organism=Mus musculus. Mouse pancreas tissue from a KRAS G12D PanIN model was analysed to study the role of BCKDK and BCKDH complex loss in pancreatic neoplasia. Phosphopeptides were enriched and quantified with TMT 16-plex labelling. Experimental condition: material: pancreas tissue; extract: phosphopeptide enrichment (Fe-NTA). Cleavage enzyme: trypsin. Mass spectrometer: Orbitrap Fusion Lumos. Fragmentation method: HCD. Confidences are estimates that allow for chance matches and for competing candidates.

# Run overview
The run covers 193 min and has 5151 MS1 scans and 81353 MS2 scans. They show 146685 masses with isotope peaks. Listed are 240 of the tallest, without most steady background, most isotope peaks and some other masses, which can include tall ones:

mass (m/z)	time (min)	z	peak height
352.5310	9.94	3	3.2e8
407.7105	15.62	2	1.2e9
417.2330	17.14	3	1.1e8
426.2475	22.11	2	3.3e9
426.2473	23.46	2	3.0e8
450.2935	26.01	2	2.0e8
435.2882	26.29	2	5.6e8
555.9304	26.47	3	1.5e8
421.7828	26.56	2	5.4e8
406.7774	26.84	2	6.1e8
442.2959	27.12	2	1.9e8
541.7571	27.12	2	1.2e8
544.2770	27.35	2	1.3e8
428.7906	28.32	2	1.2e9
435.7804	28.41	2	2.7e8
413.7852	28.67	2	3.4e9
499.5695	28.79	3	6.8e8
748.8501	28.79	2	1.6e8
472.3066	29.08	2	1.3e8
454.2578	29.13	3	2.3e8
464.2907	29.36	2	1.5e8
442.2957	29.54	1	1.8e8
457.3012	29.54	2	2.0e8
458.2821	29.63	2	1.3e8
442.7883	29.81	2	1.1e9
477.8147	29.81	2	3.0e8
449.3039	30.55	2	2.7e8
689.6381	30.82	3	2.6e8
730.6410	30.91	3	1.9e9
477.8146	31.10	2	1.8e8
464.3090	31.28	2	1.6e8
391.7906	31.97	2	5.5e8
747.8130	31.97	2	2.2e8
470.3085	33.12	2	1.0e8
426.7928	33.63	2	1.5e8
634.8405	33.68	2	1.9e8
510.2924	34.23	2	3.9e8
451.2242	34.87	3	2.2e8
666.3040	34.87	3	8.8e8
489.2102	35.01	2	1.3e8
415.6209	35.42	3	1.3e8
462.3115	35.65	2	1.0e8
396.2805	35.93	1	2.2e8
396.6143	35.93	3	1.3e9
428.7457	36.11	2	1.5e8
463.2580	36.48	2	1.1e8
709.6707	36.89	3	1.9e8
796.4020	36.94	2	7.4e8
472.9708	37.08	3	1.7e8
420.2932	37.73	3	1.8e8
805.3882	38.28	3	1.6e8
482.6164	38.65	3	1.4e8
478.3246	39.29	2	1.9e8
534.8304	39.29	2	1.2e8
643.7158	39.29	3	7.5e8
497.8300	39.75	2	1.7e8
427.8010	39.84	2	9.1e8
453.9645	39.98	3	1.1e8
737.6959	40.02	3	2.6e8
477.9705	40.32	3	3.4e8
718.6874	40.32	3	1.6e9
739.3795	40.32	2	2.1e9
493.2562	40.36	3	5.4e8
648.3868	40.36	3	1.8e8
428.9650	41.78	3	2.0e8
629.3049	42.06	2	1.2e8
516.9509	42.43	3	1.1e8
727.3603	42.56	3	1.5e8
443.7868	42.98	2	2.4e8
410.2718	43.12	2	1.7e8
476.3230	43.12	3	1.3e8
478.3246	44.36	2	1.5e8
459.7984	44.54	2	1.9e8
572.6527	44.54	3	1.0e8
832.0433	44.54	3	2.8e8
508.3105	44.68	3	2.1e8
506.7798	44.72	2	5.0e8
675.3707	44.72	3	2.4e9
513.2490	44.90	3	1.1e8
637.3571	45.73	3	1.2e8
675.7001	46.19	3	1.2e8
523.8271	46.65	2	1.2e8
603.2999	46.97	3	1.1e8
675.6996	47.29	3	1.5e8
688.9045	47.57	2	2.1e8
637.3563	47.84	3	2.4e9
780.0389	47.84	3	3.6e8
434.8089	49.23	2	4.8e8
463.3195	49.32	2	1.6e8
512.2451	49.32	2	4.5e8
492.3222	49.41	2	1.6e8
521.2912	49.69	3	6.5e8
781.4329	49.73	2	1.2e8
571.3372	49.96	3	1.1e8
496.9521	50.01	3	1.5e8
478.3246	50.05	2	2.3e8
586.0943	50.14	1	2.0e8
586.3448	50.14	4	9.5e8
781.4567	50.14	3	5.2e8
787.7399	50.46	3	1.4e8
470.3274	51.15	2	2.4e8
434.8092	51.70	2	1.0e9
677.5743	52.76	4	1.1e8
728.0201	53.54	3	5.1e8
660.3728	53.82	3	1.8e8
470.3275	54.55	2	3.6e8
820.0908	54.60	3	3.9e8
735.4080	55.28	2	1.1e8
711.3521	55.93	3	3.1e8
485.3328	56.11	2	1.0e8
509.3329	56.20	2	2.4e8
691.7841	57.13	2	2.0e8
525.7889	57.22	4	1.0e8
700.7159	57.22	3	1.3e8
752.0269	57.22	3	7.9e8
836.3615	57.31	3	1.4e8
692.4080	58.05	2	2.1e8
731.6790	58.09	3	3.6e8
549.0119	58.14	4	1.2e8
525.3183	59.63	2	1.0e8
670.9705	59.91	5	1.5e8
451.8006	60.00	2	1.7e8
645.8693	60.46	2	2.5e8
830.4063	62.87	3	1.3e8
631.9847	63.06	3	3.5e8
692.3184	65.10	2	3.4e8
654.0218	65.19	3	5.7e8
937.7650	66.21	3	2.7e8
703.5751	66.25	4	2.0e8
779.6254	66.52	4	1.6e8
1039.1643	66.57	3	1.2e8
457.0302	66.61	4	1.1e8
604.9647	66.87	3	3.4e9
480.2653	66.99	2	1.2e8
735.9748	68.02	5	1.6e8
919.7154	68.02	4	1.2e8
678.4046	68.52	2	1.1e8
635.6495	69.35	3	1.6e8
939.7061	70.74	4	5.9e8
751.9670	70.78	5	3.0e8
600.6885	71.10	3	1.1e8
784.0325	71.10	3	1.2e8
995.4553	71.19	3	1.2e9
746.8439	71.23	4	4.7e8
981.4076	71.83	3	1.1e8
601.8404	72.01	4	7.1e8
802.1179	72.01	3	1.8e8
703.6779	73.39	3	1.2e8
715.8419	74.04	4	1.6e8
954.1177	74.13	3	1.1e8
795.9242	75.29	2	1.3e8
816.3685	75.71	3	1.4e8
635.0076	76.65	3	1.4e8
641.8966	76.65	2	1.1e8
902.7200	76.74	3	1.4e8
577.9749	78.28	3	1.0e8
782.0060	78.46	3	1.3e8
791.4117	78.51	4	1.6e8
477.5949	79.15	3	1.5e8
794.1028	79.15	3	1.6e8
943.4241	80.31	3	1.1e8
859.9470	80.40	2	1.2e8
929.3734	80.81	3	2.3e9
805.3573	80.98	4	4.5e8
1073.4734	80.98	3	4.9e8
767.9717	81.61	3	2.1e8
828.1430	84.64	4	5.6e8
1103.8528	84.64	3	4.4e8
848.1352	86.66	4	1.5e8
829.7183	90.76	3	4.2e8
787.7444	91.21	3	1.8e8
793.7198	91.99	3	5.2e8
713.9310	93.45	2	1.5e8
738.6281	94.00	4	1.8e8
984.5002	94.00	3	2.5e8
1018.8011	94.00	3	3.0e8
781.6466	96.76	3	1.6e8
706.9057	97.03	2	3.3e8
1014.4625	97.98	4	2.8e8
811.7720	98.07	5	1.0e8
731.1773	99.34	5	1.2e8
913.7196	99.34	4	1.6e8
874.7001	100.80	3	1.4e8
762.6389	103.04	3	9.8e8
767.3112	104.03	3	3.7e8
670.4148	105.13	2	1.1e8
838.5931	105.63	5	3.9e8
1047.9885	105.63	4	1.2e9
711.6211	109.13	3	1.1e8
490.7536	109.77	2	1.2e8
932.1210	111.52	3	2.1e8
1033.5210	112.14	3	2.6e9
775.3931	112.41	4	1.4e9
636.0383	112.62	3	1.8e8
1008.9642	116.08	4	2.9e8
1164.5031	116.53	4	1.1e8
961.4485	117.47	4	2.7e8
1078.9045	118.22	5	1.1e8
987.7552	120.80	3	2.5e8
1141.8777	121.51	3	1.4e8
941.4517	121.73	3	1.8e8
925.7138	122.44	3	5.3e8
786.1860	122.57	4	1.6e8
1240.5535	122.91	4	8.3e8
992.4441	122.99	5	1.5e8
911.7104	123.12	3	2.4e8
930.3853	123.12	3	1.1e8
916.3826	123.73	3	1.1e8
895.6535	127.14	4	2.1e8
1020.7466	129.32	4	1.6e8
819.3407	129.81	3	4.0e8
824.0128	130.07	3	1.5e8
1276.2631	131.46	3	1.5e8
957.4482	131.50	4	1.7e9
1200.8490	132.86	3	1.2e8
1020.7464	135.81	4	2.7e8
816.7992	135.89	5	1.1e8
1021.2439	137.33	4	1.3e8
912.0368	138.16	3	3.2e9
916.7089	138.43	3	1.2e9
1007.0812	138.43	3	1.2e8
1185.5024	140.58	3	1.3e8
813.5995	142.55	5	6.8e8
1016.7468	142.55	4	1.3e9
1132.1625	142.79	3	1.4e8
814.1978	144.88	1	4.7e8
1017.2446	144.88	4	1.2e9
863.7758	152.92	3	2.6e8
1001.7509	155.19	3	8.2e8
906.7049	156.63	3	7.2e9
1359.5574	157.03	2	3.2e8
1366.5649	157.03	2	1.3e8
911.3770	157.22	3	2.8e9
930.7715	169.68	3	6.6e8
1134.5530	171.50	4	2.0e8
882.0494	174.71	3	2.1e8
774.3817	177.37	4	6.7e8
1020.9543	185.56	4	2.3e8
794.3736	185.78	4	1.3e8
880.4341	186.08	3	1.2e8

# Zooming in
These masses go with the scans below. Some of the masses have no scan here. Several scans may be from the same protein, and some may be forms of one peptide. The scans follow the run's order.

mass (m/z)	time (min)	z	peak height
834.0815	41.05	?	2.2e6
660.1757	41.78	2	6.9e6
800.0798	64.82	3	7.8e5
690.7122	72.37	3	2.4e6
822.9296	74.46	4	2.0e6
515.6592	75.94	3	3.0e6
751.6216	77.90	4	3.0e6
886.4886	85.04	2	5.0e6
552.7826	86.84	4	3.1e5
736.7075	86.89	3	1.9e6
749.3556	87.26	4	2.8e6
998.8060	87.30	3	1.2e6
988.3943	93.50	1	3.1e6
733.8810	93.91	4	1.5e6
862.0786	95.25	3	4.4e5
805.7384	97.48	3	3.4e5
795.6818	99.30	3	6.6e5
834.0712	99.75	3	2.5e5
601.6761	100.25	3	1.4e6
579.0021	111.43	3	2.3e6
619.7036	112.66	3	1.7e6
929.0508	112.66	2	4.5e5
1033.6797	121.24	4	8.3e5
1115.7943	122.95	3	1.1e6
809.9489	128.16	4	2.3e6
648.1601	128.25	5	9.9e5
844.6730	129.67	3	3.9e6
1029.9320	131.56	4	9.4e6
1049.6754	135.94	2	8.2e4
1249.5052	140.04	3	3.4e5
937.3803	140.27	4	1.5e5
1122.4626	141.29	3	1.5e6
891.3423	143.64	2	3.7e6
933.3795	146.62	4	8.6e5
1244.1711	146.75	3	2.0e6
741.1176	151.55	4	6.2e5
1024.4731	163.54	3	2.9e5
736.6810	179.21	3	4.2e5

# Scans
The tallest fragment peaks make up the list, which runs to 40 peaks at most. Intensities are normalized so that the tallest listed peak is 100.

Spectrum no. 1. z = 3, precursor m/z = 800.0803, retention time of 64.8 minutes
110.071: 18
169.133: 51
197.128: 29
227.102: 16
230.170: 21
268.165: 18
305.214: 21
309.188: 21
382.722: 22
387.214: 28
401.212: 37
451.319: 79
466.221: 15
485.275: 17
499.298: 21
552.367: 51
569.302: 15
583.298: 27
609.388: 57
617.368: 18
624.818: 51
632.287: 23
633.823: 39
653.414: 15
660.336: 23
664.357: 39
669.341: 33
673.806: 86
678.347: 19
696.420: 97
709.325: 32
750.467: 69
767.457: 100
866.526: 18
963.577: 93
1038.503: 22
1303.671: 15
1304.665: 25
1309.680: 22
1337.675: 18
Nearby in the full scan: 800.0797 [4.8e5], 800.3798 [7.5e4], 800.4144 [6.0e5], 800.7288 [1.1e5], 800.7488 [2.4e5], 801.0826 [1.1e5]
Fragment ions:
  767.457 y5
  696.420 y4
  963.577 y7
  673.806 b9-H2O^2
  451.319 y1
  609.388 y3
  169.133 internal PV-CO
  552.367 y2
  633.823 b9-H3PO4^2
  669.341 b10-H3PO4^2
  709.325 b10-H2O^2
  197.128 internal PV
  583.298 b8-H3PO4^2
  632.287 b8^2
  382.722 b4-H3PO4^2
  309.188 b3-H3PO4^2
  305.214 tag ion
  617.368 b3-H3PO4
  1337.675 b10-H3PO4
  866.526 y6
  268.165 internal APV
  466.221 b5-H2O^2
Best match: [TMTpro]-RSS[Phospho]FSEGQTAPVASGTK[TMTpro]
Certainty: 0.60
Competing matches: [TMTpro]-RS[Phospho]SFSEGQTAPVASGTK[TMTpro], probability 0.40
The peaks do not settle the modification site.
Source protein: Run domain Beclin-1-interacting and cysteine-rich domain-containing protein (Rubcn, Q80U62)

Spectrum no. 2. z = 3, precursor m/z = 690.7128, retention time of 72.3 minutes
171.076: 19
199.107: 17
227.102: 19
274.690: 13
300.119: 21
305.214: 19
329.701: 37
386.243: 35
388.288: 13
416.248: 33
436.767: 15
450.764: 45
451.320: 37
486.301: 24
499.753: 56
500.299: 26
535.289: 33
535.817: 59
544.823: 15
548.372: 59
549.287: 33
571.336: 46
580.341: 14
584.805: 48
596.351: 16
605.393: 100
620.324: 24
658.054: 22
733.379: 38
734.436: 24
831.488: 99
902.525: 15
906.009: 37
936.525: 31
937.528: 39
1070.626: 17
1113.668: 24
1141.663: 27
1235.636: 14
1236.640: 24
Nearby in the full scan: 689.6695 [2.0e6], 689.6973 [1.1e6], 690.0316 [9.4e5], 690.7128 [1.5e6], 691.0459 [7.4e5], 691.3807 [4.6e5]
Fragment ions:
  605.393 y3
  831.488 y5
  535.817 b7-H3PO4^2
  548.372 y2
  499.753 b5^2
  584.805 b7^2
  571.336 b8-H3PO4^2
  450.764 b5-H3PO4^2
  733.379 b10^2
  451.320 y1
  329.701 b3-H3PO4^2
  386.243 b4-H3PO4^2
  549.287 b6^2
  416.248 y5^2
  1141.663 b8-H3PO4
  500.299 b6-H3PO4^2
  734.436 y4
  620.324 b8^2
  658.054 parent-H3PO4^3
  305.214 tag ion
  227.102 internal PE
  199.107 internal PE-CO
  1070.626 b7-H3PO4
  902.525 y6
  274.690 y2^2
Best match: [TMTpro]-RQS[Phospho]LEVAAPEGPK[TMTpro]
Certainty: 0.99
Source protein: Epithelial-stromal interaction protein 1 (Epsti1, Q8VDI1)

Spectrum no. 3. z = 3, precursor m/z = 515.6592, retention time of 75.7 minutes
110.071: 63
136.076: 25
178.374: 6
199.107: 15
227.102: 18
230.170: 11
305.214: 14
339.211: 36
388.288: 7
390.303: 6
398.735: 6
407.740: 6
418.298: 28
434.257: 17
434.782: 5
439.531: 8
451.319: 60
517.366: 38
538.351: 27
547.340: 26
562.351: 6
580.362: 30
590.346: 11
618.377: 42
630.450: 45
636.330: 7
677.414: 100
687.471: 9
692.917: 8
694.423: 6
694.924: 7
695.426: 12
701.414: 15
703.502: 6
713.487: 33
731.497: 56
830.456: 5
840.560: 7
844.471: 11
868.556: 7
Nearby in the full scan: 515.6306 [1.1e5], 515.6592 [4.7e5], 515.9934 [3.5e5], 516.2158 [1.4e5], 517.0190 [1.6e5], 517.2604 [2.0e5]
Fragment ions:
  677.414 y3
  110.071 imm H
  451.319 y1
  731.497 b4
  630.450 b3
  517.366 b2
  339.211 y3^2
  713.487 b4-H2O
  580.362 y2
  418.298 b1
  227.102 internal PE
  199.107 internal PE-CO
  305.214 tag ion
  868.556 b5
  840.560 a5
  390.303 a1
  703.502 a4
  407.740 y4^2
  562.351 y2-H2O
  398.735 y4-H2O^2
  434.782 b5^2
Best match: [TMTpro]-LVLTHPEK[TMTpro]
Certainty: 0.99
Source protein: Protein disulfide-isomerase A4 (Pdia4, P08003)

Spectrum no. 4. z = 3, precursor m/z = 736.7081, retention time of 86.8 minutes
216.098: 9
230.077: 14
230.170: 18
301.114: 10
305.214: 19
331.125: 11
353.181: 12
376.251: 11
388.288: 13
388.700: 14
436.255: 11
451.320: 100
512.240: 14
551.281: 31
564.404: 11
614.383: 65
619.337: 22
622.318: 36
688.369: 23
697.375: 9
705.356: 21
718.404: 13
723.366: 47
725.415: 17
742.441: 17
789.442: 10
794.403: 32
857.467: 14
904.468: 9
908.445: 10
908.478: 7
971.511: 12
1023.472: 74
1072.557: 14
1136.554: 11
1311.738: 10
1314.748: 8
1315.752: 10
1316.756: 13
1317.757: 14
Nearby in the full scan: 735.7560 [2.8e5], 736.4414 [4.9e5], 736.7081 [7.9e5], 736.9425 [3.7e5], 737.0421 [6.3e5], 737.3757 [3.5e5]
Fragment ions:
  451.320 y1
  1023.472 b7
  614.383 y2
  723.366 b4
  622.318 b3
  794.403 b5
  551.281 b2
  705.356 b4-H2O
  305.214 tag ion
  725.415 y3-NH3
  742.441 y3
  230.077 internal ND
  1072.557 y6
  857.467 y4
  971.511 y5
  436.255 b1
  331.125 internal TND
  1136.554 b8
  908.445 b6
  301.114 internal AND
  216.098 internal TN
Best match: [TMTpro]-MDATANDITNDQYK[TMTpro]
Certainty: 0.99
Source protein: Protein disulfide-isomerase A4 (Pdia4, P08003)

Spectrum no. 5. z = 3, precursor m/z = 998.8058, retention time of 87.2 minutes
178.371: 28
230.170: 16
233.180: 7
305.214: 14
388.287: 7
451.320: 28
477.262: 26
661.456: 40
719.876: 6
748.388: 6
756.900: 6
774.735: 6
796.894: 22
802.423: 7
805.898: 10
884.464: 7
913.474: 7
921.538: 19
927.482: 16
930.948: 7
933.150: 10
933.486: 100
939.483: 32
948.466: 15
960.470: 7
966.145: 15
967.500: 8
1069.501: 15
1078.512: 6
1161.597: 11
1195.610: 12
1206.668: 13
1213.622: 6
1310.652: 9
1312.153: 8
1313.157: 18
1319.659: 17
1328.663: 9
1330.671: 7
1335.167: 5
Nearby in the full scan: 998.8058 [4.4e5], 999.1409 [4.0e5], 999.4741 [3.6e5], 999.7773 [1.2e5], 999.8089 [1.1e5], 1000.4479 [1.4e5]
Fragment ions:
  661.456 y3
  451.320 y1
  477.262 b2
  921.538 y5
  966.145 parent-H3PO4^3
  305.214 tag ion
  1206.668 y8
  1195.610 b8-H3PO4
  967.500 b6-H3PO4
  802.423 y12-H3PO4^2
  884.464 b5
Best match: [TMTpro]-GDHNRT[Phospho]LDRS[Phospho]GDLGDMEPLK[TMTpro]
Certainty: 0.90
Source protein: Catenin delta-1 (Ctnnd1, P30999)

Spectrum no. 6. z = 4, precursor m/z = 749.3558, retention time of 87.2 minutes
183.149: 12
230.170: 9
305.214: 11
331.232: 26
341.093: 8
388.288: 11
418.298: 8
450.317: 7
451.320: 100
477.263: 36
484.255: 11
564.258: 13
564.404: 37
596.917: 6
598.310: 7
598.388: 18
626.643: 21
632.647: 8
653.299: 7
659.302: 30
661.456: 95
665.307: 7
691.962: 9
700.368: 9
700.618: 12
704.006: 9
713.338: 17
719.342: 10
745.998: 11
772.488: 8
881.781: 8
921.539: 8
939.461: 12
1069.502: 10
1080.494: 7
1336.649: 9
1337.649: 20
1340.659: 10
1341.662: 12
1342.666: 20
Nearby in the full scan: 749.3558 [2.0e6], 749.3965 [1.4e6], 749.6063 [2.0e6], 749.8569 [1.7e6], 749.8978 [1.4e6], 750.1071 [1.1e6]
The same neutral mass as scan 5, at another charge and at about the same time. Recurring here: scan 5's b2, y1, y3 and y5.
Fragment ions:
  451.320 y1
  661.456 y3
  564.404 y2
  477.263 b2
  331.232 y3^2
  305.214 tag ion
  484.255 b6-H3PO4^2
  691.962 b15^3
  772.488 y4-H2O
  921.539 y5
  598.310 b8-H3PO4^2
  596.917 b12^3
Best match: [TMTpro]-GDHNRT[Phospho]LDRS[Phospho]GDLGDMEPLK[TMTpro]
Certainty: 0.90
Source protein: Catenin delta-1 (Ctnnd1, P30999)

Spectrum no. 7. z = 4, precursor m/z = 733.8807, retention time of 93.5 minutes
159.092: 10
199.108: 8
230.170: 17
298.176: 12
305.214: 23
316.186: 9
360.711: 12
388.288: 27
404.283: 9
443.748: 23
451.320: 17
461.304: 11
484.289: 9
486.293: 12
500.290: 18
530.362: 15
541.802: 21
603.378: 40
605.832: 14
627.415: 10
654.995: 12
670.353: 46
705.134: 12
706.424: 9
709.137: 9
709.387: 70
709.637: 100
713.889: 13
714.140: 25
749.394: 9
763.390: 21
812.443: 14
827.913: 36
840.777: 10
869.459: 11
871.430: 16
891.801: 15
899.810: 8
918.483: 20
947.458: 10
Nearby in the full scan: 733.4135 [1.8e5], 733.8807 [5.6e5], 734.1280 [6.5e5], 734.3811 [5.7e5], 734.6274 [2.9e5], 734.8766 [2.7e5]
Fragment ions:
  709.637 parent-H3PO4^4 isotope
  709.387 parent-H3PO4^4
  305.214 tag ion
  443.748 b5-H3PO4^2
  918.483 y15^2
  500.290 b6-H3PO4^2
  451.320 y1
  812.443 y13^2
  360.711 b3^2
Best match: [TMTpro]-MQRPS[Phospho]LPDLSRPNTASGTGMK[TMTpro]
Certainty: 0.85
Source protein: WAS/WASL-interacting protein family member 2 (Wipf2, Q6PEV3)

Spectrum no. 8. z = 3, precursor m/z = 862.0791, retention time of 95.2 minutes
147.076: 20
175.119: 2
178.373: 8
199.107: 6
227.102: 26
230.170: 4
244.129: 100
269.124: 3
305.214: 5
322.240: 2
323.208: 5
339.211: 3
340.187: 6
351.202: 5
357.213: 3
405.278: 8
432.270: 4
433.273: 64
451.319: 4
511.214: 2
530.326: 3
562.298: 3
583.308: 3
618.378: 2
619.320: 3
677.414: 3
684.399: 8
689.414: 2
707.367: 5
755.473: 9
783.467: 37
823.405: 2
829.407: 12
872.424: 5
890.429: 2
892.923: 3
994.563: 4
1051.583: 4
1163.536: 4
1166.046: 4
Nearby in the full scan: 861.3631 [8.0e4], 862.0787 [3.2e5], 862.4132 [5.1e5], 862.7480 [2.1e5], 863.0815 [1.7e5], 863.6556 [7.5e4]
Fragment ions:
  244.129 y2
  433.273 b1
  783.467 b5
  227.102 y2-NH3
  147.076 y1
  755.473 a5
  684.399 b4
  405.278 a1
  199.107 internal PT
  340.187 y3-NH3
  305.214 tag ion
  351.202 internal PPGV
  994.563 b7
  1051.583 b8
  530.326 b2
  357.213 y3
  269.124 internal PNG
  583.308 y5
  562.298 internal PPGVPN
Best match: [TMTpro]-QPPGVPNGPSS[Phospho]PTNESAPELPQ
Certainty: 0.60
Competing matches: [TMTpro]-QPPGVPNGPSSPTNES[Phospho]APELPQ, probability 0.15; [TMTpro]-QPPGVPNGPS[Phospho]SPTNESAPELPQ, probability 0.10
The peaks do not settle the modification site.
Source protein: WAS/WASL-interacting protein family member 2 (Wipf2, Q6PEV3)

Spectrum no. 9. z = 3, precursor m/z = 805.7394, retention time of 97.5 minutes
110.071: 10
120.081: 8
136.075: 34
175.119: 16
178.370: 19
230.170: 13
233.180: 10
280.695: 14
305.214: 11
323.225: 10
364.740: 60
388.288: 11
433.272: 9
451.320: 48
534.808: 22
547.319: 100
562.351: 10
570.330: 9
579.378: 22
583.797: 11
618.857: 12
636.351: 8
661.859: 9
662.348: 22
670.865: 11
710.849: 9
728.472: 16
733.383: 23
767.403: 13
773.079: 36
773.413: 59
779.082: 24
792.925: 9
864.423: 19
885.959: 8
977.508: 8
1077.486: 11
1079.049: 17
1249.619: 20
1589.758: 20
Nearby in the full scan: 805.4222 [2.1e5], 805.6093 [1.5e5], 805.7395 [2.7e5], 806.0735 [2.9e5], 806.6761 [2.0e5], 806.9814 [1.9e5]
Fragment ions:
  547.319 y5
  364.740 b4-H3PO4^2
  534.808 b7-H3PO4^2
  728.472 b4-H3PO4
  175.119 y1
  280.695 b2^2
  767.403 b11-H2O^2
  305.214 tag ion
  670.865 b10-H3PO4^2
  583.797 b7^2
  570.330 b8-H3PO4^2
  792.925 b12-H3PO4^2
  710.849 b10-H2O^2
Best match: [TMTpro]-VRVS[Phospho]PQDANSLMANGTLTR with an M+1 precursor
Certainty: 0.35
Source protein: Catenin delta-1 (Ctnnd1, P30999), if the peptide is right

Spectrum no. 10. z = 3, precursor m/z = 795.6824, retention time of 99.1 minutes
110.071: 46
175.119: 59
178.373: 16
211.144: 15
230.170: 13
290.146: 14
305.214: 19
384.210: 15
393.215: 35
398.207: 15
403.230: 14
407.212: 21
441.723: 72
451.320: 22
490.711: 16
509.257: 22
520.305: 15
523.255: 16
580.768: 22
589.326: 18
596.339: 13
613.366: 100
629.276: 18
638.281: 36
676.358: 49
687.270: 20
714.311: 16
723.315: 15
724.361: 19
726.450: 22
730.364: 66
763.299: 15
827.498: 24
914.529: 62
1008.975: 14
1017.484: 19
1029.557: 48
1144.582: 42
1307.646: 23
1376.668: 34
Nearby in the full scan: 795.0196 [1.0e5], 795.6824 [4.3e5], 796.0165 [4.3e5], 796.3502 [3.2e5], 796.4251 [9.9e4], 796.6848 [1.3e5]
Fragment ions:
  613.366 y5
  914.529 y8
  175.119 y1
  676.358 b4-H3PO4
  1029.557 y9
  110.071 imm H
  1144.582 y10
  1376.668 y12-H3PO4
  827.498 y7
  1307.646 y11
  726.450 y6
  407.212 b5-H3PO4^2
  687.270 b9-H3PO4^2
  305.214 tag ion
  589.326 b3-H3PO4
  490.711 b6-H3PO4^2
  520.305 b2
  211.144 internal LP
  403.230 y3
  290.146 y2
  596.339 y5-NH3
Best match: [TMTpro]-SQS[Phospho]SHS[Phospho]YDDSTLPLIDR
Certainty: 0.70
Competing matches: [TMTpro]-SQSS[Phospho]HS[Phospho]YDDSTLPLIDR, probability 0.15; [TMTpro]-S[Phospho]QSSHS[Phospho]YDDSTLPLIDR, probability 0.10
The peaks do not settle the modification site.
Source protein: Catenin delta-1 (Ctnnd1, P30999)

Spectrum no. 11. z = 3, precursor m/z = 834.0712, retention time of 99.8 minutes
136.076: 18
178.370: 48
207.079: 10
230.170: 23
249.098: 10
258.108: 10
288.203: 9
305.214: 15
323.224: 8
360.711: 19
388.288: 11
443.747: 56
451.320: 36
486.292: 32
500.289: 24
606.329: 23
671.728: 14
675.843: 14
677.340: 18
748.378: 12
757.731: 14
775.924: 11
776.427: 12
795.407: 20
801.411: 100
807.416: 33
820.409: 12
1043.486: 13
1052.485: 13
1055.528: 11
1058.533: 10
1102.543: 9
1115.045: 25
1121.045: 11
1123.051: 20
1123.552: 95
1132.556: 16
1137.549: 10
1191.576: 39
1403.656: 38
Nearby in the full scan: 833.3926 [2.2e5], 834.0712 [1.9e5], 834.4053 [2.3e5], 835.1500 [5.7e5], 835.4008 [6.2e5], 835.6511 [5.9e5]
Fragment ions:
  801.411 parent-H3PO4^3
  443.747 b5-H3PO4^2
  1191.576 y12
  1403.656 y14
  500.289 b6-H3PO4^2
  606.329 b8-H3PO4^2
  360.711 b3^2
  305.214 tag ion
  207.079 y2
Best match: [TMTpro]-MQRPS[Phospho]LPDLSRPNTASGTGM
Certainty: 0.90
Source protein: WAS/WASL-interacting protein family member 2 (Wipf2, Q6PEV3)

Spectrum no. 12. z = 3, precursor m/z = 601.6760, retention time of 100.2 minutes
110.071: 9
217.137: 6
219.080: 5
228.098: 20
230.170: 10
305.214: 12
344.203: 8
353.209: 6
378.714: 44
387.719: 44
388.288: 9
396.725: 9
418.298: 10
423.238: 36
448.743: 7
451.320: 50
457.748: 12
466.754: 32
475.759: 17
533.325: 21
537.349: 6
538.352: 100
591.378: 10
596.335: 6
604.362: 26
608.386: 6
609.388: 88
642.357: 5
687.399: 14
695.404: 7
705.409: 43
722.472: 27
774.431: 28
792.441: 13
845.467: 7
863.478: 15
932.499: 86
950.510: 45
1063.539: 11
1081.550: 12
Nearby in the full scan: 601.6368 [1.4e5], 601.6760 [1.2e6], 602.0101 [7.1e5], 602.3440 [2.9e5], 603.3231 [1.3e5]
Fragment ions:
  538.352 y2
  609.388 y3
  932.499 b7-H2O
  451.320 y1
  950.510 b7
  705.409 b4
  774.431 b5-H2O
  722.472 y4
  604.362 b3
  533.325 b2
  863.478 b6
  687.399 b4-H2O
  792.441 b5
  1081.550 b8
  305.214 tag ion
  1063.539 b8-H2O
  591.378 y3-H2O
  418.298 b1
  845.467 b6-H2O
  219.080 internal SM
Best match: [TMTpro]-IDATSASMLASK[TMTpro]
Certainty: 0.99
Source protein: Protein disulfide-isomerase A4 (Pdia4, P08003)

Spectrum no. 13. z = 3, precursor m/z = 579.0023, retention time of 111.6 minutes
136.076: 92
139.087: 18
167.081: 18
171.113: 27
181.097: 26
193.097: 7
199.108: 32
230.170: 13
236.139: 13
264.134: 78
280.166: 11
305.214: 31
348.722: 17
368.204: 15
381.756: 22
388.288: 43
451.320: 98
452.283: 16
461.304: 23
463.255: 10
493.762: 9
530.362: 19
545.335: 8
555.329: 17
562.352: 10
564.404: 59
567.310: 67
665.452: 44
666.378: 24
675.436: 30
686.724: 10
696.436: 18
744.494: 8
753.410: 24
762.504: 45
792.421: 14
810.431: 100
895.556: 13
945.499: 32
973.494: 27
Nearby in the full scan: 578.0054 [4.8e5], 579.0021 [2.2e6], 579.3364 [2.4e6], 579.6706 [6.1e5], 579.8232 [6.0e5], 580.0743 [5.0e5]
Fragment ions:
  810.431 b5
  451.320 y1
  136.076 imm Y
  567.310 b2
  564.404 y2
  762.504 y4
  665.452 y3
  199.108 internal PT
  945.499 a6
  305.214 tag ion
  973.494 b6
  171.113 internal PT-CO
  181.097 internal PT-H2O
  753.410 b4
  666.378 b3
  381.756 y4^2
  452.283 b1
  792.421 b5-H2O
  744.494 y4-H2O
Best match: [TMTpro]-FDVSGYPTIK[TMTpro]
Certainty: 0.50
Competing matches: [TMTpro]-FDVSGYPTLK[TMTpro], probability 0.50
The sequence fits with Ile and with Leu.
Source protein: Protein disulfide-isomerase A4 (Pdia4, P08003)

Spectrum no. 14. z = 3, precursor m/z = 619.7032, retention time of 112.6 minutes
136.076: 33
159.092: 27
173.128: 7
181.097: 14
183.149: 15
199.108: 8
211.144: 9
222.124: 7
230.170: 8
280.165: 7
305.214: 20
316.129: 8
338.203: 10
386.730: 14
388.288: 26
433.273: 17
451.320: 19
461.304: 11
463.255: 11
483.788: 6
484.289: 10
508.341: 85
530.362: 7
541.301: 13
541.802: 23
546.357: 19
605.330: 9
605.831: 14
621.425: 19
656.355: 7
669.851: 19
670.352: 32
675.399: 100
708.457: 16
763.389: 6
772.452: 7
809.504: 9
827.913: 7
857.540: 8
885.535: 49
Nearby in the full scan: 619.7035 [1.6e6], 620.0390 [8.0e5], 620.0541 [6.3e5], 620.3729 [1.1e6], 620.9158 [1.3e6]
Fragment ions:
  675.399 b3
  508.341 y2
  885.535 b5
  136.076 imm Y
  305.214 tag ion
  546.357 b2
  621.425 y3
  451.320 y1
  433.273 b1
  708.457 y4
  183.149 internal PI-CO
  809.504 y5
  211.144 internal PI
  857.540 a5
  772.452 b4
Best match: [TMTpro]-QLEPIYTSLGK[TMTpro]
Certainty: 0.99
Source protein: Protein disulfide-isomerase A4 (Pdia4, P08003)

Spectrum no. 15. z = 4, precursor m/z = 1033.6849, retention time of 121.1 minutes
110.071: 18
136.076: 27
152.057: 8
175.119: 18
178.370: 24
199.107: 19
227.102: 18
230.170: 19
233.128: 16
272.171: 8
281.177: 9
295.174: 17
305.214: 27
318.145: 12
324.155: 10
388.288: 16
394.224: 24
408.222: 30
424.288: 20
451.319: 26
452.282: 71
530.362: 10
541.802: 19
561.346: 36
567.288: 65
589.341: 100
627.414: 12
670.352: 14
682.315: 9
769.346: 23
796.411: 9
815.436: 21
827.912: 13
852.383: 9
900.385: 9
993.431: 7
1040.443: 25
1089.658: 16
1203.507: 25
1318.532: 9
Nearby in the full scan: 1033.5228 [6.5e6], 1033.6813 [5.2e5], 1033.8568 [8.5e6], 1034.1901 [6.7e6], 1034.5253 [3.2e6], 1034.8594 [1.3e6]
Fragment ions:
  589.341 b2
  452.282 b1
  567.288 y5
  561.346 a2
  408.222 b4^2
  136.076 imm Y
  305.214 tag ion
  1203.507 y11-CH4SO
  1040.443 y10-CH4SO
  769.346 y7
  815.436 b4
  424.288 a1
  199.107 internal PE-CO
  110.071 imm H
  227.102 internal PE
  175.119 y1
  295.174 b2^2
  318.145 internal PYG
  324.155 internal PEP
  1318.532 y12-CH4SO
  900.385 y8
  682.315 y6
Best match: [TMTpro]-FHPEPYGLEDDQRS[Phospho]MGYDDLDYGM[Oxidation]MSDYGTAR
Certainty: 0.30
Competing matches: [TMTpro]-FHPEPYGLEDDQRS[Phospho]M[Oxidation]GYDDLDYGMMSDYGTAR, probability 0.30; [TMTpro]-FHPEPYGLEDDQRSMGYDDLDY[Phospho]GM[Oxidation]MSDYGTAR, probability 0.10; [TMTpro]-FHPEPYGLEDDQRSMGY[Phospho]DDLDYGM[Oxidation]MSDYGTAR, probability 0.05
The peaks do not settle the modification site.
Source protein: Catenin delta-1 (Ctnnd1, P30999), if the peptide is right

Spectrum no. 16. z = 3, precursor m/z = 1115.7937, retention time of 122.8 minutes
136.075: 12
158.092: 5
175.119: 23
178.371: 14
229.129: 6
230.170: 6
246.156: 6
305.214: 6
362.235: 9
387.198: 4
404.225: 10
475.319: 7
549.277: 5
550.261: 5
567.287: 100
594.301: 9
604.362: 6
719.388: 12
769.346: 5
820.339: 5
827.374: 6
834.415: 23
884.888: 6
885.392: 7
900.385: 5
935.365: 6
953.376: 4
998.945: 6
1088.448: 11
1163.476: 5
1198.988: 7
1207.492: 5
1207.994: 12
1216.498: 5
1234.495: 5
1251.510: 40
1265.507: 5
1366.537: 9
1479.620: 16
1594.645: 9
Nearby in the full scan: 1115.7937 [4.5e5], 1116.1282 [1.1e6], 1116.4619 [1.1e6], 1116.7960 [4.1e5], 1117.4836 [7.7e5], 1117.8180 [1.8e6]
Fragment ions:
  567.287 y5
  1251.510 y11
  175.119 y1
  834.415 b5
  1479.620 y13
  1207.994 y21-H3PO4^2 isotope
  719.388 b4
  136.075 imm Y
  1088.448 y10
  404.225 y4
  1366.537 y12
  362.235 b1
  594.301 b8-H3PO4^2
  1594.645 y14
  885.392 b13-H3PO4^2 isotope
  475.319 b2
  246.156 y2
  604.362 b3
  998.945 b15-H3PO4^2
  305.214 tag ion
  884.888 b13-H3PO4^2
  827.374 b12-H3PO4^2
  229.129 y2-NH3
  158.092 y1-NH3
  769.346 y7
  900.385 y8
  1207.492 y21-H3PO4^2
  549.277 y5-H2O
  550.261 y5-NH3
  1234.495 y11-NH3
  387.198 y4-NH3
Best match: [TMTpro]-GLEDDQRS[Phospho]MGYDDLDYGMMSDYGTAR
Certainty: 0.99
Source protein: Catenin delta-1 (Ctnnd1, P30999)

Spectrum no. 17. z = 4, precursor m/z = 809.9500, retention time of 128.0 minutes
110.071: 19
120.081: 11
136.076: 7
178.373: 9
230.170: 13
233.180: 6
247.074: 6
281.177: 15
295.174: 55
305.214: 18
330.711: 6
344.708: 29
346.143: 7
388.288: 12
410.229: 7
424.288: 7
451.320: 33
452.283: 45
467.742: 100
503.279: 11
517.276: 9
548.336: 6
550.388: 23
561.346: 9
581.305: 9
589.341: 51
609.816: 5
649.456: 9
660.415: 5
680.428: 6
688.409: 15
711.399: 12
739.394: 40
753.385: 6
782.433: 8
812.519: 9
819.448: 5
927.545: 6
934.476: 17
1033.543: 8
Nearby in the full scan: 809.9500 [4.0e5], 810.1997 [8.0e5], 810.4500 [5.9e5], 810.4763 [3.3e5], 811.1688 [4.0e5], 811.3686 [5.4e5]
Fragment ions:
  467.742 b5^2
  295.174 b2^2
  589.341 b2
  452.283 b1
  451.320 y1
  344.708 b3^2
  550.388 y2
  110.071 imm H
  305.214 tag ion
  934.476 b5
  688.409 b3
  711.399 internal K[TMTpro]DY
  120.081 imm F
  812.519 y4
  517.276 b6^2
  649.456 y3
  561.346 a2
  581.305 b7^2
  1033.543 b6
  136.076 imm Y
  410.229 b4^2
  346.143 internal VMD
  424.288 a1
  680.428 y6^2
  927.545 y5
  548.336 internal K[TMTpro]D
  247.074 internal MD
  609.816 b8^2
  660.415 a3
  819.448 b4
Best match: [TMTpro]-FHVMDVQGSTEASAIK[TMTpro]DYVVK[TMTpro]
Certainty: 0.99
Source protein: Protein disulfide-isomerase A4 (Pdia4, P08003)

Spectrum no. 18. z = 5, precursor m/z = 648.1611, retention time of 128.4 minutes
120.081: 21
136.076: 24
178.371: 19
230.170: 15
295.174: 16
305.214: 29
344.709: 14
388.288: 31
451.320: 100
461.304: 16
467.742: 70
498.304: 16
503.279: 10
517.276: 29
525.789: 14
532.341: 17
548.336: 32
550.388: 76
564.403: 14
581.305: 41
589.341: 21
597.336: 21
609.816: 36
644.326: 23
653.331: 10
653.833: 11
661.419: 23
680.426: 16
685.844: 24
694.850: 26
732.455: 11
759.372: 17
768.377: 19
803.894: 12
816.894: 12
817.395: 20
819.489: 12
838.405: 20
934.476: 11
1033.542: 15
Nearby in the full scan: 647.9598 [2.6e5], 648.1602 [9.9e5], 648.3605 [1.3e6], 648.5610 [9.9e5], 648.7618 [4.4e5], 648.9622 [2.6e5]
Same neutral mass as scan 17, in a different charge state and at about the same time. Recurring here: that scan's b5^2, b6, b6^2, b7^2, b8^2, y1, y2 and y6^2.
Fragment ions:
  451.320 y1
  550.388 y2
  467.742 b5^2
  581.305 b7^2
  609.816 b8^2
  548.336 internal K[TMTpro]D
  305.214 tag ion
  517.276 b6^2
  694.850 b10-H2O^2
  136.076 imm Y
  661.419 internal IK[TMTpro]D
  644.326 b9-H2O^2
  120.081 imm F
  589.341 b2
  838.405 b13-H2O^2
  768.377 b11^2
  759.372 b11-H2O^2
  680.426 y6^2
  295.174 b2^2
  1033.542 b6
  344.709 b3^2
  803.894 b12^2
  653.833 b9^2 isotope
  732.455 internal AIK[TMTpro]D
  934.476 b5
  653.331 b9^2
Best match: [TMTpro]-FHVMDVQGSTEASAIK[TMTpro]DYVVK[TMTpro]
Certainty: 0.99
Source protein: Protein disulfide-isomerase A4 (Pdia4, P08003)

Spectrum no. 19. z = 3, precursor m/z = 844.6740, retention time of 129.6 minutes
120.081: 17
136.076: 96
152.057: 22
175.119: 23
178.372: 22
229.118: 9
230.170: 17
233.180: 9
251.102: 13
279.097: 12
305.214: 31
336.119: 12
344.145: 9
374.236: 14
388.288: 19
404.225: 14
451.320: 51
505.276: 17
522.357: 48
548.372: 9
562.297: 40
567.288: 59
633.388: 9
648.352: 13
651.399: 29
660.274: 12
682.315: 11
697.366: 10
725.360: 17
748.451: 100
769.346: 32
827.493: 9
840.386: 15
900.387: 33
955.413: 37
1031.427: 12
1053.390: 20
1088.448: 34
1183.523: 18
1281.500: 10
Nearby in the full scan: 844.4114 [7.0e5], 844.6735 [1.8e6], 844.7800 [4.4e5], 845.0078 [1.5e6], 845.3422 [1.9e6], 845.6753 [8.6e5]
Against scan 16, the neutral mass is about 813.36 Da lighter. Recurring here: scan 16's y1, y4, y5, y7, y8 and y10.
Fragment ions:
  136.076 imm Y
  567.288 y5
  562.297 b3-H3PO4
  955.413 b6-H3PO4
  1088.448 y10
  900.387 y8
  769.346 y7
  305.214 tag ion
  175.119 y1
  1053.390 b6
  1183.523 b8-H3PO4
  725.360 b4-H3PO4
  505.276 b2-H3PO4
  840.386 b5-H3PO4
  404.225 y4
  251.102 internal YD-CO
  336.119 internal GYD
  1031.427 y9
  660.274 b3
  279.097 internal YD
  682.315 y6
  1281.500 b8
  229.118 internal DL
  344.145 internal DDL
Best match: [TMTpro]-S[Phospho]MGYDDLDYGMMSDYGTAR
Certainty: 0.99
Source protein: Catenin delta-1 (Ctnnd1, P30999)

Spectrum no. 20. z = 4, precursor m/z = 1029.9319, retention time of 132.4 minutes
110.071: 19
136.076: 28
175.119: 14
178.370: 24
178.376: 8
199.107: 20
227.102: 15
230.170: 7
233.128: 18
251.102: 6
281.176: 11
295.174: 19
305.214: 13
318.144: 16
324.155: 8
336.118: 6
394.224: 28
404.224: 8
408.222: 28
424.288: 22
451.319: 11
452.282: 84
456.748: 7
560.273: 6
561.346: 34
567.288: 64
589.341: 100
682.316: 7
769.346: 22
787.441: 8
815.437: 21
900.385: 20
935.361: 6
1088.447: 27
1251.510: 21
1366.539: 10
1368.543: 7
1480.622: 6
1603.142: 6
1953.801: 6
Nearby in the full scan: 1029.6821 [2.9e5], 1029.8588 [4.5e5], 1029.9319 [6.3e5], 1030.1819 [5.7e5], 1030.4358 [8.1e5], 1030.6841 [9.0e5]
Fragment ions:
  589.341 b2
  452.282 b1
  567.288 y5
  561.346 a2
  136.076 imm Y
  408.222 b4^2
  1088.447 y10
  424.288 a1
  769.346 y7
  1251.510 y11
  815.437 b4
  199.107 internal PE-CO
  900.385 y8
  110.071 imm H
  295.174 b2^2
  318.144 internal PYG
  227.102 internal PE
  175.119 y1
  305.214 tag ion
  1366.539 y12
  787.441 a4
  324.155 internal PEP
  404.224 y4
  682.316 y6
  456.748 b5^2
  560.273 internal PYGLE
  336.118 internal GYD
Best match: [TMTpro]-FHPEPYGLEDDQRS[Phospho]MGYDDLDYGMMSDYGTAR with an M+1 precursor
Certainty: 0.75
Competing matches: [TMTpro]-FHPEPYGLEDDQRSMGY[Phospho]DDLDYGMMSDYGTAR with an M+1 precursor, probability 0.10; [TMTpro]-FHPEPY[Phospho]GLEDDQRSMGYDDLDYGMMSDYGTAR with an M+1 precursor, probability 0.05
The peaks do not settle the modification site.
Source protein: Catenin delta-1 (Ctnnd1, P30999)

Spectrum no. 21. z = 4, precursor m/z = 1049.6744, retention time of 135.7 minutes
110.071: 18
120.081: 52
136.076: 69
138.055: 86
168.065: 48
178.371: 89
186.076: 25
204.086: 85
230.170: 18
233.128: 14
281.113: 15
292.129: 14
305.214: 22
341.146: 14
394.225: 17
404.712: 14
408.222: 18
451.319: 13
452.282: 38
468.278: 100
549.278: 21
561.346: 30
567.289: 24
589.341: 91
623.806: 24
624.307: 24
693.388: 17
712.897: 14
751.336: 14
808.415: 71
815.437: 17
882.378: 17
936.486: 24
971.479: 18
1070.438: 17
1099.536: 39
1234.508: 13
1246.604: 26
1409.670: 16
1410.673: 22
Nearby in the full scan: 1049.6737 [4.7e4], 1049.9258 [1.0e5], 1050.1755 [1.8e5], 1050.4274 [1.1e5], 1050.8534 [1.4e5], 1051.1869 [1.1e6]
Fragment ions:
  589.341 b2
  136.076 imm Y
  120.081 imm F
  452.282 b1
  561.346 a2
  567.289 y5
  305.214 tag ion
  549.278 y5-H2O
  110.071 imm H
  408.222 b4^2
  882.378 y8-H3PO4
  1070.438 y10-H3PO4
  815.437 b4
  751.336 y7-H3PO4
Best match: [TMTpro]-FHPEPYGLEDDQRS[Phospho]MGYDDLDYGMMS[Phospho]DYGTAR
Certainty: 0.20
Competing matches: [TMTpro]-FHPEPY[Phospho]GLEDDQRSMGYDDLDYGMMS[Phospho]DYGTAR, probability 0.10; [TMTpro]-FHPEPYGLEDDQRSMGY[Phospho]DDLDYGMMS[Phospho]DYGTAR, probability 0.05; [TMTpro]-FHPEPYGLEDDQRS[Phospho]MGYDDLDYGMMSDYGT[Phospho]AR, probability 0.05
The peaks do not settle the modification site.
Source protein: Catenin delta-1 (Ctnnd1, P30999), if the peptide is right

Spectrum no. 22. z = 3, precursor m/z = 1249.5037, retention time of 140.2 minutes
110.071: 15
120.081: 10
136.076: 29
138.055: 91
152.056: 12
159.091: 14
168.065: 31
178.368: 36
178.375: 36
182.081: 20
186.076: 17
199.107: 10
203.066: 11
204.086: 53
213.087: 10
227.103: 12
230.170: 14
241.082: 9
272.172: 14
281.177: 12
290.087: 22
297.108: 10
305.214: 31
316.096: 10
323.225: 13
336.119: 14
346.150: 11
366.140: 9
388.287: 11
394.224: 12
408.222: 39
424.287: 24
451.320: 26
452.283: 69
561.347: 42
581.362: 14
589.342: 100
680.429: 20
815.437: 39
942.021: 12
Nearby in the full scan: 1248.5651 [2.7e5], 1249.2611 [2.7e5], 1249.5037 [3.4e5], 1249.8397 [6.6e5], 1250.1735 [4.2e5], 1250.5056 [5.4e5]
Fragment ions:
  589.342 b2
  452.283 b1
  561.347 a2
  408.222 b4^2
  815.437 b4
  305.214 tag ion
  136.076 imm Y
  424.287 a1
  182.081 y1
  110.071 imm H
  336.119 internal GYD
  227.103 internal PE
  199.107 internal PE-CO
  120.081 imm F
  297.108 y2
Best match: [TMTpro]-FHPEPYGLEDDQRSM[Oxidation]GYDDLDYGMMS[Phospho]DY
Certainty: 0.15
Competing matches: [TMTpro]-FHPEPYGLEDDQRS[Phospho]M[Oxidation]GYDDLDYGMMSDY, probability 0.10; [TMTpro]-FHPEPYGLEDDQRS[Phospho]MGYDDLDYGM[Oxidation]MSDY, probability 0.10; [TMTpro]-FHPEPYGLEDDQRS[Phospho]MGYDDLDYGMM[Oxidation]SDY, probability 0.05
The peaks do not settle the modification site.
Source protein: Catenin delta-1 (Ctnnd1, P30999), if the peptide is right

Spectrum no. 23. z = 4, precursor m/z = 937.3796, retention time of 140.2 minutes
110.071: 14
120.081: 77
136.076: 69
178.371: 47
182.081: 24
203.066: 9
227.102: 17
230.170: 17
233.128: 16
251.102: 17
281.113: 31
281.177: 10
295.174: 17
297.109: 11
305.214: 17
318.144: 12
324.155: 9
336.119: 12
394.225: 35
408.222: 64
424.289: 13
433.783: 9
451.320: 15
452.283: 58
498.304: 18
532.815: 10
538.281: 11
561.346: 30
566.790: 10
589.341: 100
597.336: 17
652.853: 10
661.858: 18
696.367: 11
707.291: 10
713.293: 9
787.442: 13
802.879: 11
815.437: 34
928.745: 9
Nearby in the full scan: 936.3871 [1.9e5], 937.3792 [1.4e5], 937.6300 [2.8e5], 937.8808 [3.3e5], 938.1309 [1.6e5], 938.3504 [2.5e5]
Fragment ions:
  589.341 b2
  120.081 imm F
  136.076 imm Y
  408.222 b4^2
  452.283 b1
  815.437 b4
  561.346 a2
  182.081 y1
  295.174 b2^2
  227.102 internal PE
  305.214 tag ion
  110.071 imm H
  424.289 a1
  787.442 a4
  318.144 internal PYG
  336.119 internal GYD
  538.281 b6^2
  802.879 b11^2
  297.109 y2
  566.790 b7^2
  324.155 internal PEP
Best match: [TMTpro]-FHPEPYGLEDDQRSM[Oxidation]GYDDLDYGMMS[Phospho]DY
Certainty: 0.20
Competing matches: [TMTpro]-FHPEPYGLEDDQRS[Phospho]MGYDDLDYGM[Oxidation]MSDY, probability 0.20; [TMTpro]-FHPEPYGLEDDQRS[Phospho]M[Oxidation]GYDDLDYGMMSDY, probability 0.20; [TMTpro]-FHPEPYGLEDDQRS[Phospho]MGYDDLDYGMM[Oxidation]SDY, probability 0.15
The peaks do not settle the modification site.
Source protein: Catenin delta-1 (Ctnnd1, P30999), if the peptide is right

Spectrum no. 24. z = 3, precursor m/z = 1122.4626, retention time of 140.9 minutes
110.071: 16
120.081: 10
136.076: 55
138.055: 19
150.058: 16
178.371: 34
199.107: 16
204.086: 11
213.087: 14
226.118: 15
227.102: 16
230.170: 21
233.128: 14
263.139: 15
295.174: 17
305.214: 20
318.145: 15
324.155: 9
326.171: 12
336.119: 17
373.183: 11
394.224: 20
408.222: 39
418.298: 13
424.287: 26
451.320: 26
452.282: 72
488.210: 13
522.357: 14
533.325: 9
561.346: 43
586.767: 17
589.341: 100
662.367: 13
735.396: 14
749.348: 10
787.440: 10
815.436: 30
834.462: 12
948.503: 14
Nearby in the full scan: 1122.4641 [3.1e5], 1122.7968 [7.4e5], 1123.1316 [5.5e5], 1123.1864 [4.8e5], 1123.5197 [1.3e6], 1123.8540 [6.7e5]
Fragment ions:
  589.341 b2
  452.282 b1
  136.076 imm Y
  561.346 a2
  408.222 b4^2
  815.436 b4
  424.287 a1
  305.214 tag ion
  295.174 b2^2
  336.119 internal GYD
  150.058 y1
  227.102 internal PE
  199.107 internal PE-CO
  110.071 imm H
  318.145 internal PYG
  787.440 a4
  120.081 imm F
  324.155 internal PEP
Best match: [TMTpro]-FHPEPYGLEDDQRS[Phospho]MGYDDLDYGMM
Certainty: 0.30
Competing matches: [TMTpro]-FHPEPYGLEDDQRSMGYDDLDY[Phospho]GMM, probability 0.10; [TMTpro]-FHPEPYGLEDDQRSMGY[Phospho]DDLDYGMM, probability 0.10; [TMTpro]-FHPEPY[Phospho]GLEDDQRSMGYDDLDYGMM, probability 0.05
The peaks do not settle the modification site.
Source protein: Catenin delta-1 (Ctnnd1, P30999), if the peptide is right

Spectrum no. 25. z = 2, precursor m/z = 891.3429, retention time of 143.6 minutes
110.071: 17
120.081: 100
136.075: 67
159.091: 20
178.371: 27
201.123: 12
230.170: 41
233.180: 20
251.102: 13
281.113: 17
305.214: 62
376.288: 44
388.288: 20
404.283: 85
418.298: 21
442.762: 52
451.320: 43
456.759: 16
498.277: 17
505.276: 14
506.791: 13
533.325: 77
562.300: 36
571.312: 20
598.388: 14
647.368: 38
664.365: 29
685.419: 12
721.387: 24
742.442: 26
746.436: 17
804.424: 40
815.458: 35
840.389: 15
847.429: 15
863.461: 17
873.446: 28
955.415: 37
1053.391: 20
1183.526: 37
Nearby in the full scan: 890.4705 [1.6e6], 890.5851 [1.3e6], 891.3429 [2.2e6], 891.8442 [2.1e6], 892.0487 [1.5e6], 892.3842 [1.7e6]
Fragment ions:
  136.075 imm Y
  305.214 tag ion
  955.415 b6-H3PO4
  1183.526 b8-H3PO4
  562.300 b3-H3PO4
  1053.391 b6
  840.389 b5-H3PO4
  505.276 b2-H3PO4
Best match: [TMTpro]-S[Phospho]MGYDDLDYGMM
Certainty: 0.90
Source protein: Catenin delta-1 (Ctnnd1, P30999)

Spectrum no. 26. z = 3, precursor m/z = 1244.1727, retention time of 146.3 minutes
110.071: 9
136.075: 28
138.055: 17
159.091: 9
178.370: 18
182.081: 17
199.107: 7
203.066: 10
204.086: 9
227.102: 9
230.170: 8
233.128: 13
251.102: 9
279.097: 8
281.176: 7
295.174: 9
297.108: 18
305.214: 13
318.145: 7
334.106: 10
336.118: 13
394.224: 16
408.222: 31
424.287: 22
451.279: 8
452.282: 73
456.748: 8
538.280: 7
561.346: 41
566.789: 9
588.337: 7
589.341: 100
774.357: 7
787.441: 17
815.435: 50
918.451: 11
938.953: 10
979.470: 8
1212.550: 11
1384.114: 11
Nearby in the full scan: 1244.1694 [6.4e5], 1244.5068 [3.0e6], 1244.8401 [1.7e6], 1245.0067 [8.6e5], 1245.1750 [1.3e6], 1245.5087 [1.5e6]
Fragment ions:
  589.341 b2
  452.282 b1
  815.435 b4
  561.346 a2
  408.222 b4^2
  136.075 imm Y
  424.287 a1
  297.108 y2
  787.441 a4
  182.081 y1
  305.214 tag ion
  336.118 internal GYD
  1384.114 b21-H3PO4^2
  1212.550 b18-H3PO4^2
  334.106 internal MSD
  203.066 internal SD
  566.789 b7^2
  110.071 imm H
  295.174 b2^2
  227.102 internal PE
  279.097 y2-H2O
  979.470 b14-H3PO4^2
  456.748 b5^2
  318.145 internal PYG
  538.280 b6^2
  199.107 internal PE-CO
Best match: [TMTpro]-FHPEPYGLEDDQRS[Phospho]MGYDDLDYGMMSDY
Certainty: 0.90
Source protein: Catenin delta-1 (Ctnnd1, P30999)

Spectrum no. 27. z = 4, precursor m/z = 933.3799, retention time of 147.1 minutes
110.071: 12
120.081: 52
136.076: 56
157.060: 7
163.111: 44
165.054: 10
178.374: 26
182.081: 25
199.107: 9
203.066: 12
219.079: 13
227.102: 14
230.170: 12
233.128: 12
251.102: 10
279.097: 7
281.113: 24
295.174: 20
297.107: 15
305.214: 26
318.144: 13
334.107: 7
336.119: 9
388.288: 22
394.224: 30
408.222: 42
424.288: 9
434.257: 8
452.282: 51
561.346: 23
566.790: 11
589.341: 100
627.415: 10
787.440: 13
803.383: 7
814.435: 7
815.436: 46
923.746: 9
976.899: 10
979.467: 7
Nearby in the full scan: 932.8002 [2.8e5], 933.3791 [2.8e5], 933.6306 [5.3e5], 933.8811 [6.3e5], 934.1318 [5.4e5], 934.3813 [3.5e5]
The same neutral mass as scan 26, in a different charge state. Recurring here: that scan's b1, b2, b2^2, b4, b4^2, b7^2, y1 and y2.
Fragment ions:
  589.341 b2
  136.076 imm Y
  120.081 imm F
  452.282 b1
  815.436 b4
  408.222 b4^2
  305.214 tag ion
  182.081 y1
  561.346 a2
  295.174 b2^2
  297.107 y2
  227.102 internal PE
  219.079 internal MS
  787.440 a4
  318.144 internal PYG
  203.066 internal SD
  110.071 imm H
  566.790 b7^2
  199.107 internal PE-CO
  424.288 a1
  336.119 internal GYD
  279.097 y2-H2O
  334.107 internal MSD
  979.467 b14-H3PO4^2
Best match: [TMTpro]-FHPEPYGLEDDQRS[Phospho]MGYDDLDYGMMSDY
Certainty: 0.60
Competing matches: [TMTpro]-FHPEPYGLEDDQRSMGYDDLDYGMMS[Phospho]DY, probability 0.15; [TMTpro]-FHPEPYGLEDDQRSMGY[Phospho]DDLDYGMMSDY, probability 0.05; [TMTpro]-FHPEPYGLEDDQRSMGYDDLDY[Phospho]GMMSDY, probability 0.05
The peaks do not settle the modification site.
Source protein: Catenin delta-1 (Ctnnd1, P30999)

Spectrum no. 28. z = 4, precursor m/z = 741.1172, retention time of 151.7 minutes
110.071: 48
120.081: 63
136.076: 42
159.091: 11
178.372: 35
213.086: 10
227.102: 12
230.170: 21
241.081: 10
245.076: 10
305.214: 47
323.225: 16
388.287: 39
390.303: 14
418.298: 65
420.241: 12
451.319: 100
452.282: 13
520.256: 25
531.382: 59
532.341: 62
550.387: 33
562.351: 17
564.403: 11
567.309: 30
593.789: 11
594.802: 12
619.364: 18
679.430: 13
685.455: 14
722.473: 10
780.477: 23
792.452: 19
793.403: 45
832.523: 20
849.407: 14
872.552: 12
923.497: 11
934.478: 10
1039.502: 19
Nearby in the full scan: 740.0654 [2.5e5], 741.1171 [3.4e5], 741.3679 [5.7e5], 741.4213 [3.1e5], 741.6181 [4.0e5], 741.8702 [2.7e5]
Fragment ions:
  451.319 y1
  120.081 imm F
  305.214 tag ion
  793.403 b4
  136.076 imm Y
  550.387 y2
  567.309 b2
  780.477 y4
  1039.502 b6-H2O
  679.430 y3
  420.241 b1
Best match: [TMTpro]-DFPEYTFAIADEEDYATEVK[TMTpro]
Certainty: 0.90
Source protein: Protein disulfide-isomerase A4 (Pdia4, P08003)

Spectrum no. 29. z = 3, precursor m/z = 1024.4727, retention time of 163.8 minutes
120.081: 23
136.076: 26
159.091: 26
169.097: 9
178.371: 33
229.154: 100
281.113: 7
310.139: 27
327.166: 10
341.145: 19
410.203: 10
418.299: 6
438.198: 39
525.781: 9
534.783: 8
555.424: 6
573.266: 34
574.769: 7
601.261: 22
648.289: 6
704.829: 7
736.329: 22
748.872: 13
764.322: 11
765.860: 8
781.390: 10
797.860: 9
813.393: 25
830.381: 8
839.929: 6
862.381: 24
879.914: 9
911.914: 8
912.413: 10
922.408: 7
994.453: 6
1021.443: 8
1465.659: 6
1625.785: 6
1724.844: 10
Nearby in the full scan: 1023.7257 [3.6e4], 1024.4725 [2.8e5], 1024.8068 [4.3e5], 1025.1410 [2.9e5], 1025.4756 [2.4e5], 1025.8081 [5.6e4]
Fragment ions:
  229.154 y2
  438.198 internal PPDQ
  310.139 internal PPD
  136.076 imm Y
  159.091 imm W
  813.393 b11-H3PO4^2
  862.381 b11^2
  601.261 internal PPDQY
  341.145 internal PDQ
  748.872 b10-H3PO4^2
  764.322 internal PPDQYY
  912.413 b12^2 isotope
  1724.844 b12-H3PO4
  525.781 b6-H3PO4^2
  797.860 b10^2
  169.097 internal AP
  911.914 b12^2
  574.769 b6^2
  704.829 b8^2
  418.299 b1
  648.289 b7^2
  1465.659 b9
  1625.785 b11-H3PO4
Best match: [TMTpro]-LRS[Phospho]YEDM[Oxidation]IGEEVPPDQYYWAPL
Certainty: 0.90
Source protein: Catenin delta-1 (Ctnnd1, P30999)

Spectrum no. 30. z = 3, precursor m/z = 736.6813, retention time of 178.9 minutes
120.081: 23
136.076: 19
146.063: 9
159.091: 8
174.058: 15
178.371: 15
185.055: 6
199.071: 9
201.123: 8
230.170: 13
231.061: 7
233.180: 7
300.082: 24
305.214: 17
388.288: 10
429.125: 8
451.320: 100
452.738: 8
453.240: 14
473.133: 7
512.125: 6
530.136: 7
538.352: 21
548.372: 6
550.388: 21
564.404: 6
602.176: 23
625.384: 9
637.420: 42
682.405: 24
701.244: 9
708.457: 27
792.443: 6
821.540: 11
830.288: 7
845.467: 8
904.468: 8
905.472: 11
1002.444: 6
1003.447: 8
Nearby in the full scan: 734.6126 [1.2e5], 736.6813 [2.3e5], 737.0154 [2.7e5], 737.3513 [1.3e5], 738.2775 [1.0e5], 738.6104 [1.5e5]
Fragment ions:
  451.320 y1
  637.420 y3
  708.457 y4
  602.176 b5-H3PO4
  550.388 y2
  305.214 tag ion
  174.058 b1
  821.540 y5
  701.244 b6-H3PO4
  146.063 a1
  201.123 internal SI
  231.061 internal DD
  473.133 b4-H3PO4
  830.288 b7-H3PO4
Best match: [Acetyl]-MDDS[Phospho]EVESTASILASVK[TMTpro]
Certainty: 0.95
Source protein: Catenin delta-1 (Ctnnd1, P30999)

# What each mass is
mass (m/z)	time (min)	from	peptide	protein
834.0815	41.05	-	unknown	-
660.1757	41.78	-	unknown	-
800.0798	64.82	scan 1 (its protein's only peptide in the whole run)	[TMTpro]-RSS[Phospho]FSEGQTAPVASGTK[TMTpro] (site uncertain)	Rubcn (rests on one peptide)
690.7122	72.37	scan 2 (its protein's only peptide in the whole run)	[TMTpro]-RQS[Phospho]LEVAAPEGPK[TMTpro]	Epsti1 (rests on one peptide)
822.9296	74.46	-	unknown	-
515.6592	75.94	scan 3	[TMTpro]-LVLTHPEK[TMTpro]	Pdia4
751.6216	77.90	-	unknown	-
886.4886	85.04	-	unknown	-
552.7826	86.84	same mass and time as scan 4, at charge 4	[TMTpro]-MDATANDITNDQYK[TMTpro]	Pdia4
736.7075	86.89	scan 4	[TMTpro]-MDATANDITNDQYK[TMTpro]	Pdia4
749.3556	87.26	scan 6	[TMTpro]-GDHNRT[Phospho]LDRS[Phospho]GDLGDMEPLK[TMTpro]	Ctnnd1
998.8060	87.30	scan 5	[TMTpro]-GDHNRT[Phospho]LDRS[Phospho]GDLGDMEPLK[TMTpro]	Ctnnd1
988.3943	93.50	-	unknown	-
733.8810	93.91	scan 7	[TMTpro]-MQRPS[Phospho]LPDLSRPNTASGTGMK[TMTpro]	Wipf2
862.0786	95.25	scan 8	[TMTpro]-QPPGVPNGPSS[Phospho]PTNESAPELPQ (site uncertain)	Wipf2
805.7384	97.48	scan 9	[TMTpro]-VRVS[Phospho]PQDANSLMANGTLTR with an M+1 precursor (only a guess)	Ctnnd1, if the peptide is right
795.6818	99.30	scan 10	[TMTpro]-SQS[Phospho]SHS[Phospho]YDDSTLPLIDR (site uncertain)	Ctnnd1
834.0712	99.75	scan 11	[TMTpro]-MQRPS[Phospho]LPDLSRPNTASGTGM	Wipf2
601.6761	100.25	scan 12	[TMTpro]-IDATSASMLASK[TMTpro]	Pdia4
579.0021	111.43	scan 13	[TMTpro]-FDVSGYPTIK[TMTpro] (I or L uncertain)	Pdia4
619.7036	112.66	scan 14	[TMTpro]-QLEPIYTSLGK[TMTpro]	Pdia4
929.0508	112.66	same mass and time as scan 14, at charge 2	[TMTpro]-QLEPIYTSLGK[TMTpro]	Pdia4
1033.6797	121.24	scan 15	[TMTpro]-FHPEPYGLEDDQRS[Phospho]MGYDDLDYGM[Oxidation]MSDYGTAR (only a guess)	Ctnnd1, if the peptide is right
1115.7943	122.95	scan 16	[TMTpro]-GLEDDQRS[Phospho]MGYDDLDYGMMSDYGTAR	Ctnnd1
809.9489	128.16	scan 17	[TMTpro]-FHVMDVQGSTEASAIK[TMTpro]DYVVK[TMTpro]	Pdia4
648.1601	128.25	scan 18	[TMTpro]-FHVMDVQGSTEASAIK[TMTpro]DYVVK[TMTpro]	Pdia4
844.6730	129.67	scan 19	[TMTpro]-S[Phospho]MGYDDLDYGMMSDYGTAR	Ctnnd1
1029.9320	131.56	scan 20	[TMTpro]-FHPEPYGLEDDQRS[Phospho]MGYDDLDYGMMSDYGTAR with an M+1 precursor (site uncertain)	Ctnnd1
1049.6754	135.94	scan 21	[TMTpro]-FHPEPYGLEDDQRS[Phospho]MGYDDLDYGMMS[Phospho]DYGTAR (only a guess)	Ctnnd1, if the peptide is right
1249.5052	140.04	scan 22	[TMTpro]-FHPEPYGLEDDQRSM[Oxidation]GYDDLDYGMMS[Phospho]DY (only a guess)	Ctnnd1, if the peptide is right
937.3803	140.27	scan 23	[TMTpro]-FHPEPYGLEDDQRSM[Oxidation]GYDDLDYGMMS[Phospho]DY (only a guess)	Ctnnd1, if the peptide is right
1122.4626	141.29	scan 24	[TMTpro]-FHPEPYGLEDDQRS[Phospho]MGYDDLDYGMM (only a guess)	Ctnnd1, if the peptide is right
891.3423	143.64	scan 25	[TMTpro]-S[Phospho]MGYDDLDYGMM	Ctnnd1
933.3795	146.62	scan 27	[TMTpro]-FHPEPYGLEDDQRS[Phospho]MGYDDLDYGMMSDY (site uncertain)	Ctnnd1
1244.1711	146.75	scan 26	[TMTpro]-FHPEPYGLEDDQRS[Phospho]MGYDDLDYGMMSDY	Ctnnd1
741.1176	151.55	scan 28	[TMTpro]-DFPEYTFAIADEEDYATEVK[TMTpro]	Pdia4
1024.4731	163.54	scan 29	[TMTpro]-LRS[Phospho]YEDM[Oxidation]IGEEVPPDQYYWAPL	Ctnnd1
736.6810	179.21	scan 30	[Acetyl]-MDDS[Phospho]EVESTASILASVK[TMTpro]	Ctnnd1

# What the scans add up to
- Scans 3, 4, 12, 13, 14, 17, 18 and 28: 7 peptides of Protein disulfide-isomerase A4 (Pdia4, P08003). These scans cover residues 113-134, 348-355, 364-384, 437-456, 553-563 and 576-589 of its 638 residues.
- Scans 5, 6, 10, 16, 19, 20, 25, 26, 27, 29 and 30: 9 peptides of Catenin delta-1 (Ctnnd1, P30999). These scans cover residues 1-17, 275-306, 318-339, 859-875 and 911-930 of its 938 residues. Scans 9, 15, 21, 22, 23 and 24 may belong here too.
- Scans 7, 8 and 11: 3 peptides of WAS/WASL-interacting protein family member 2 (Wipf2, Q6PEV3). These scans cover residues 151-171 and 257-278 of its 440 residues.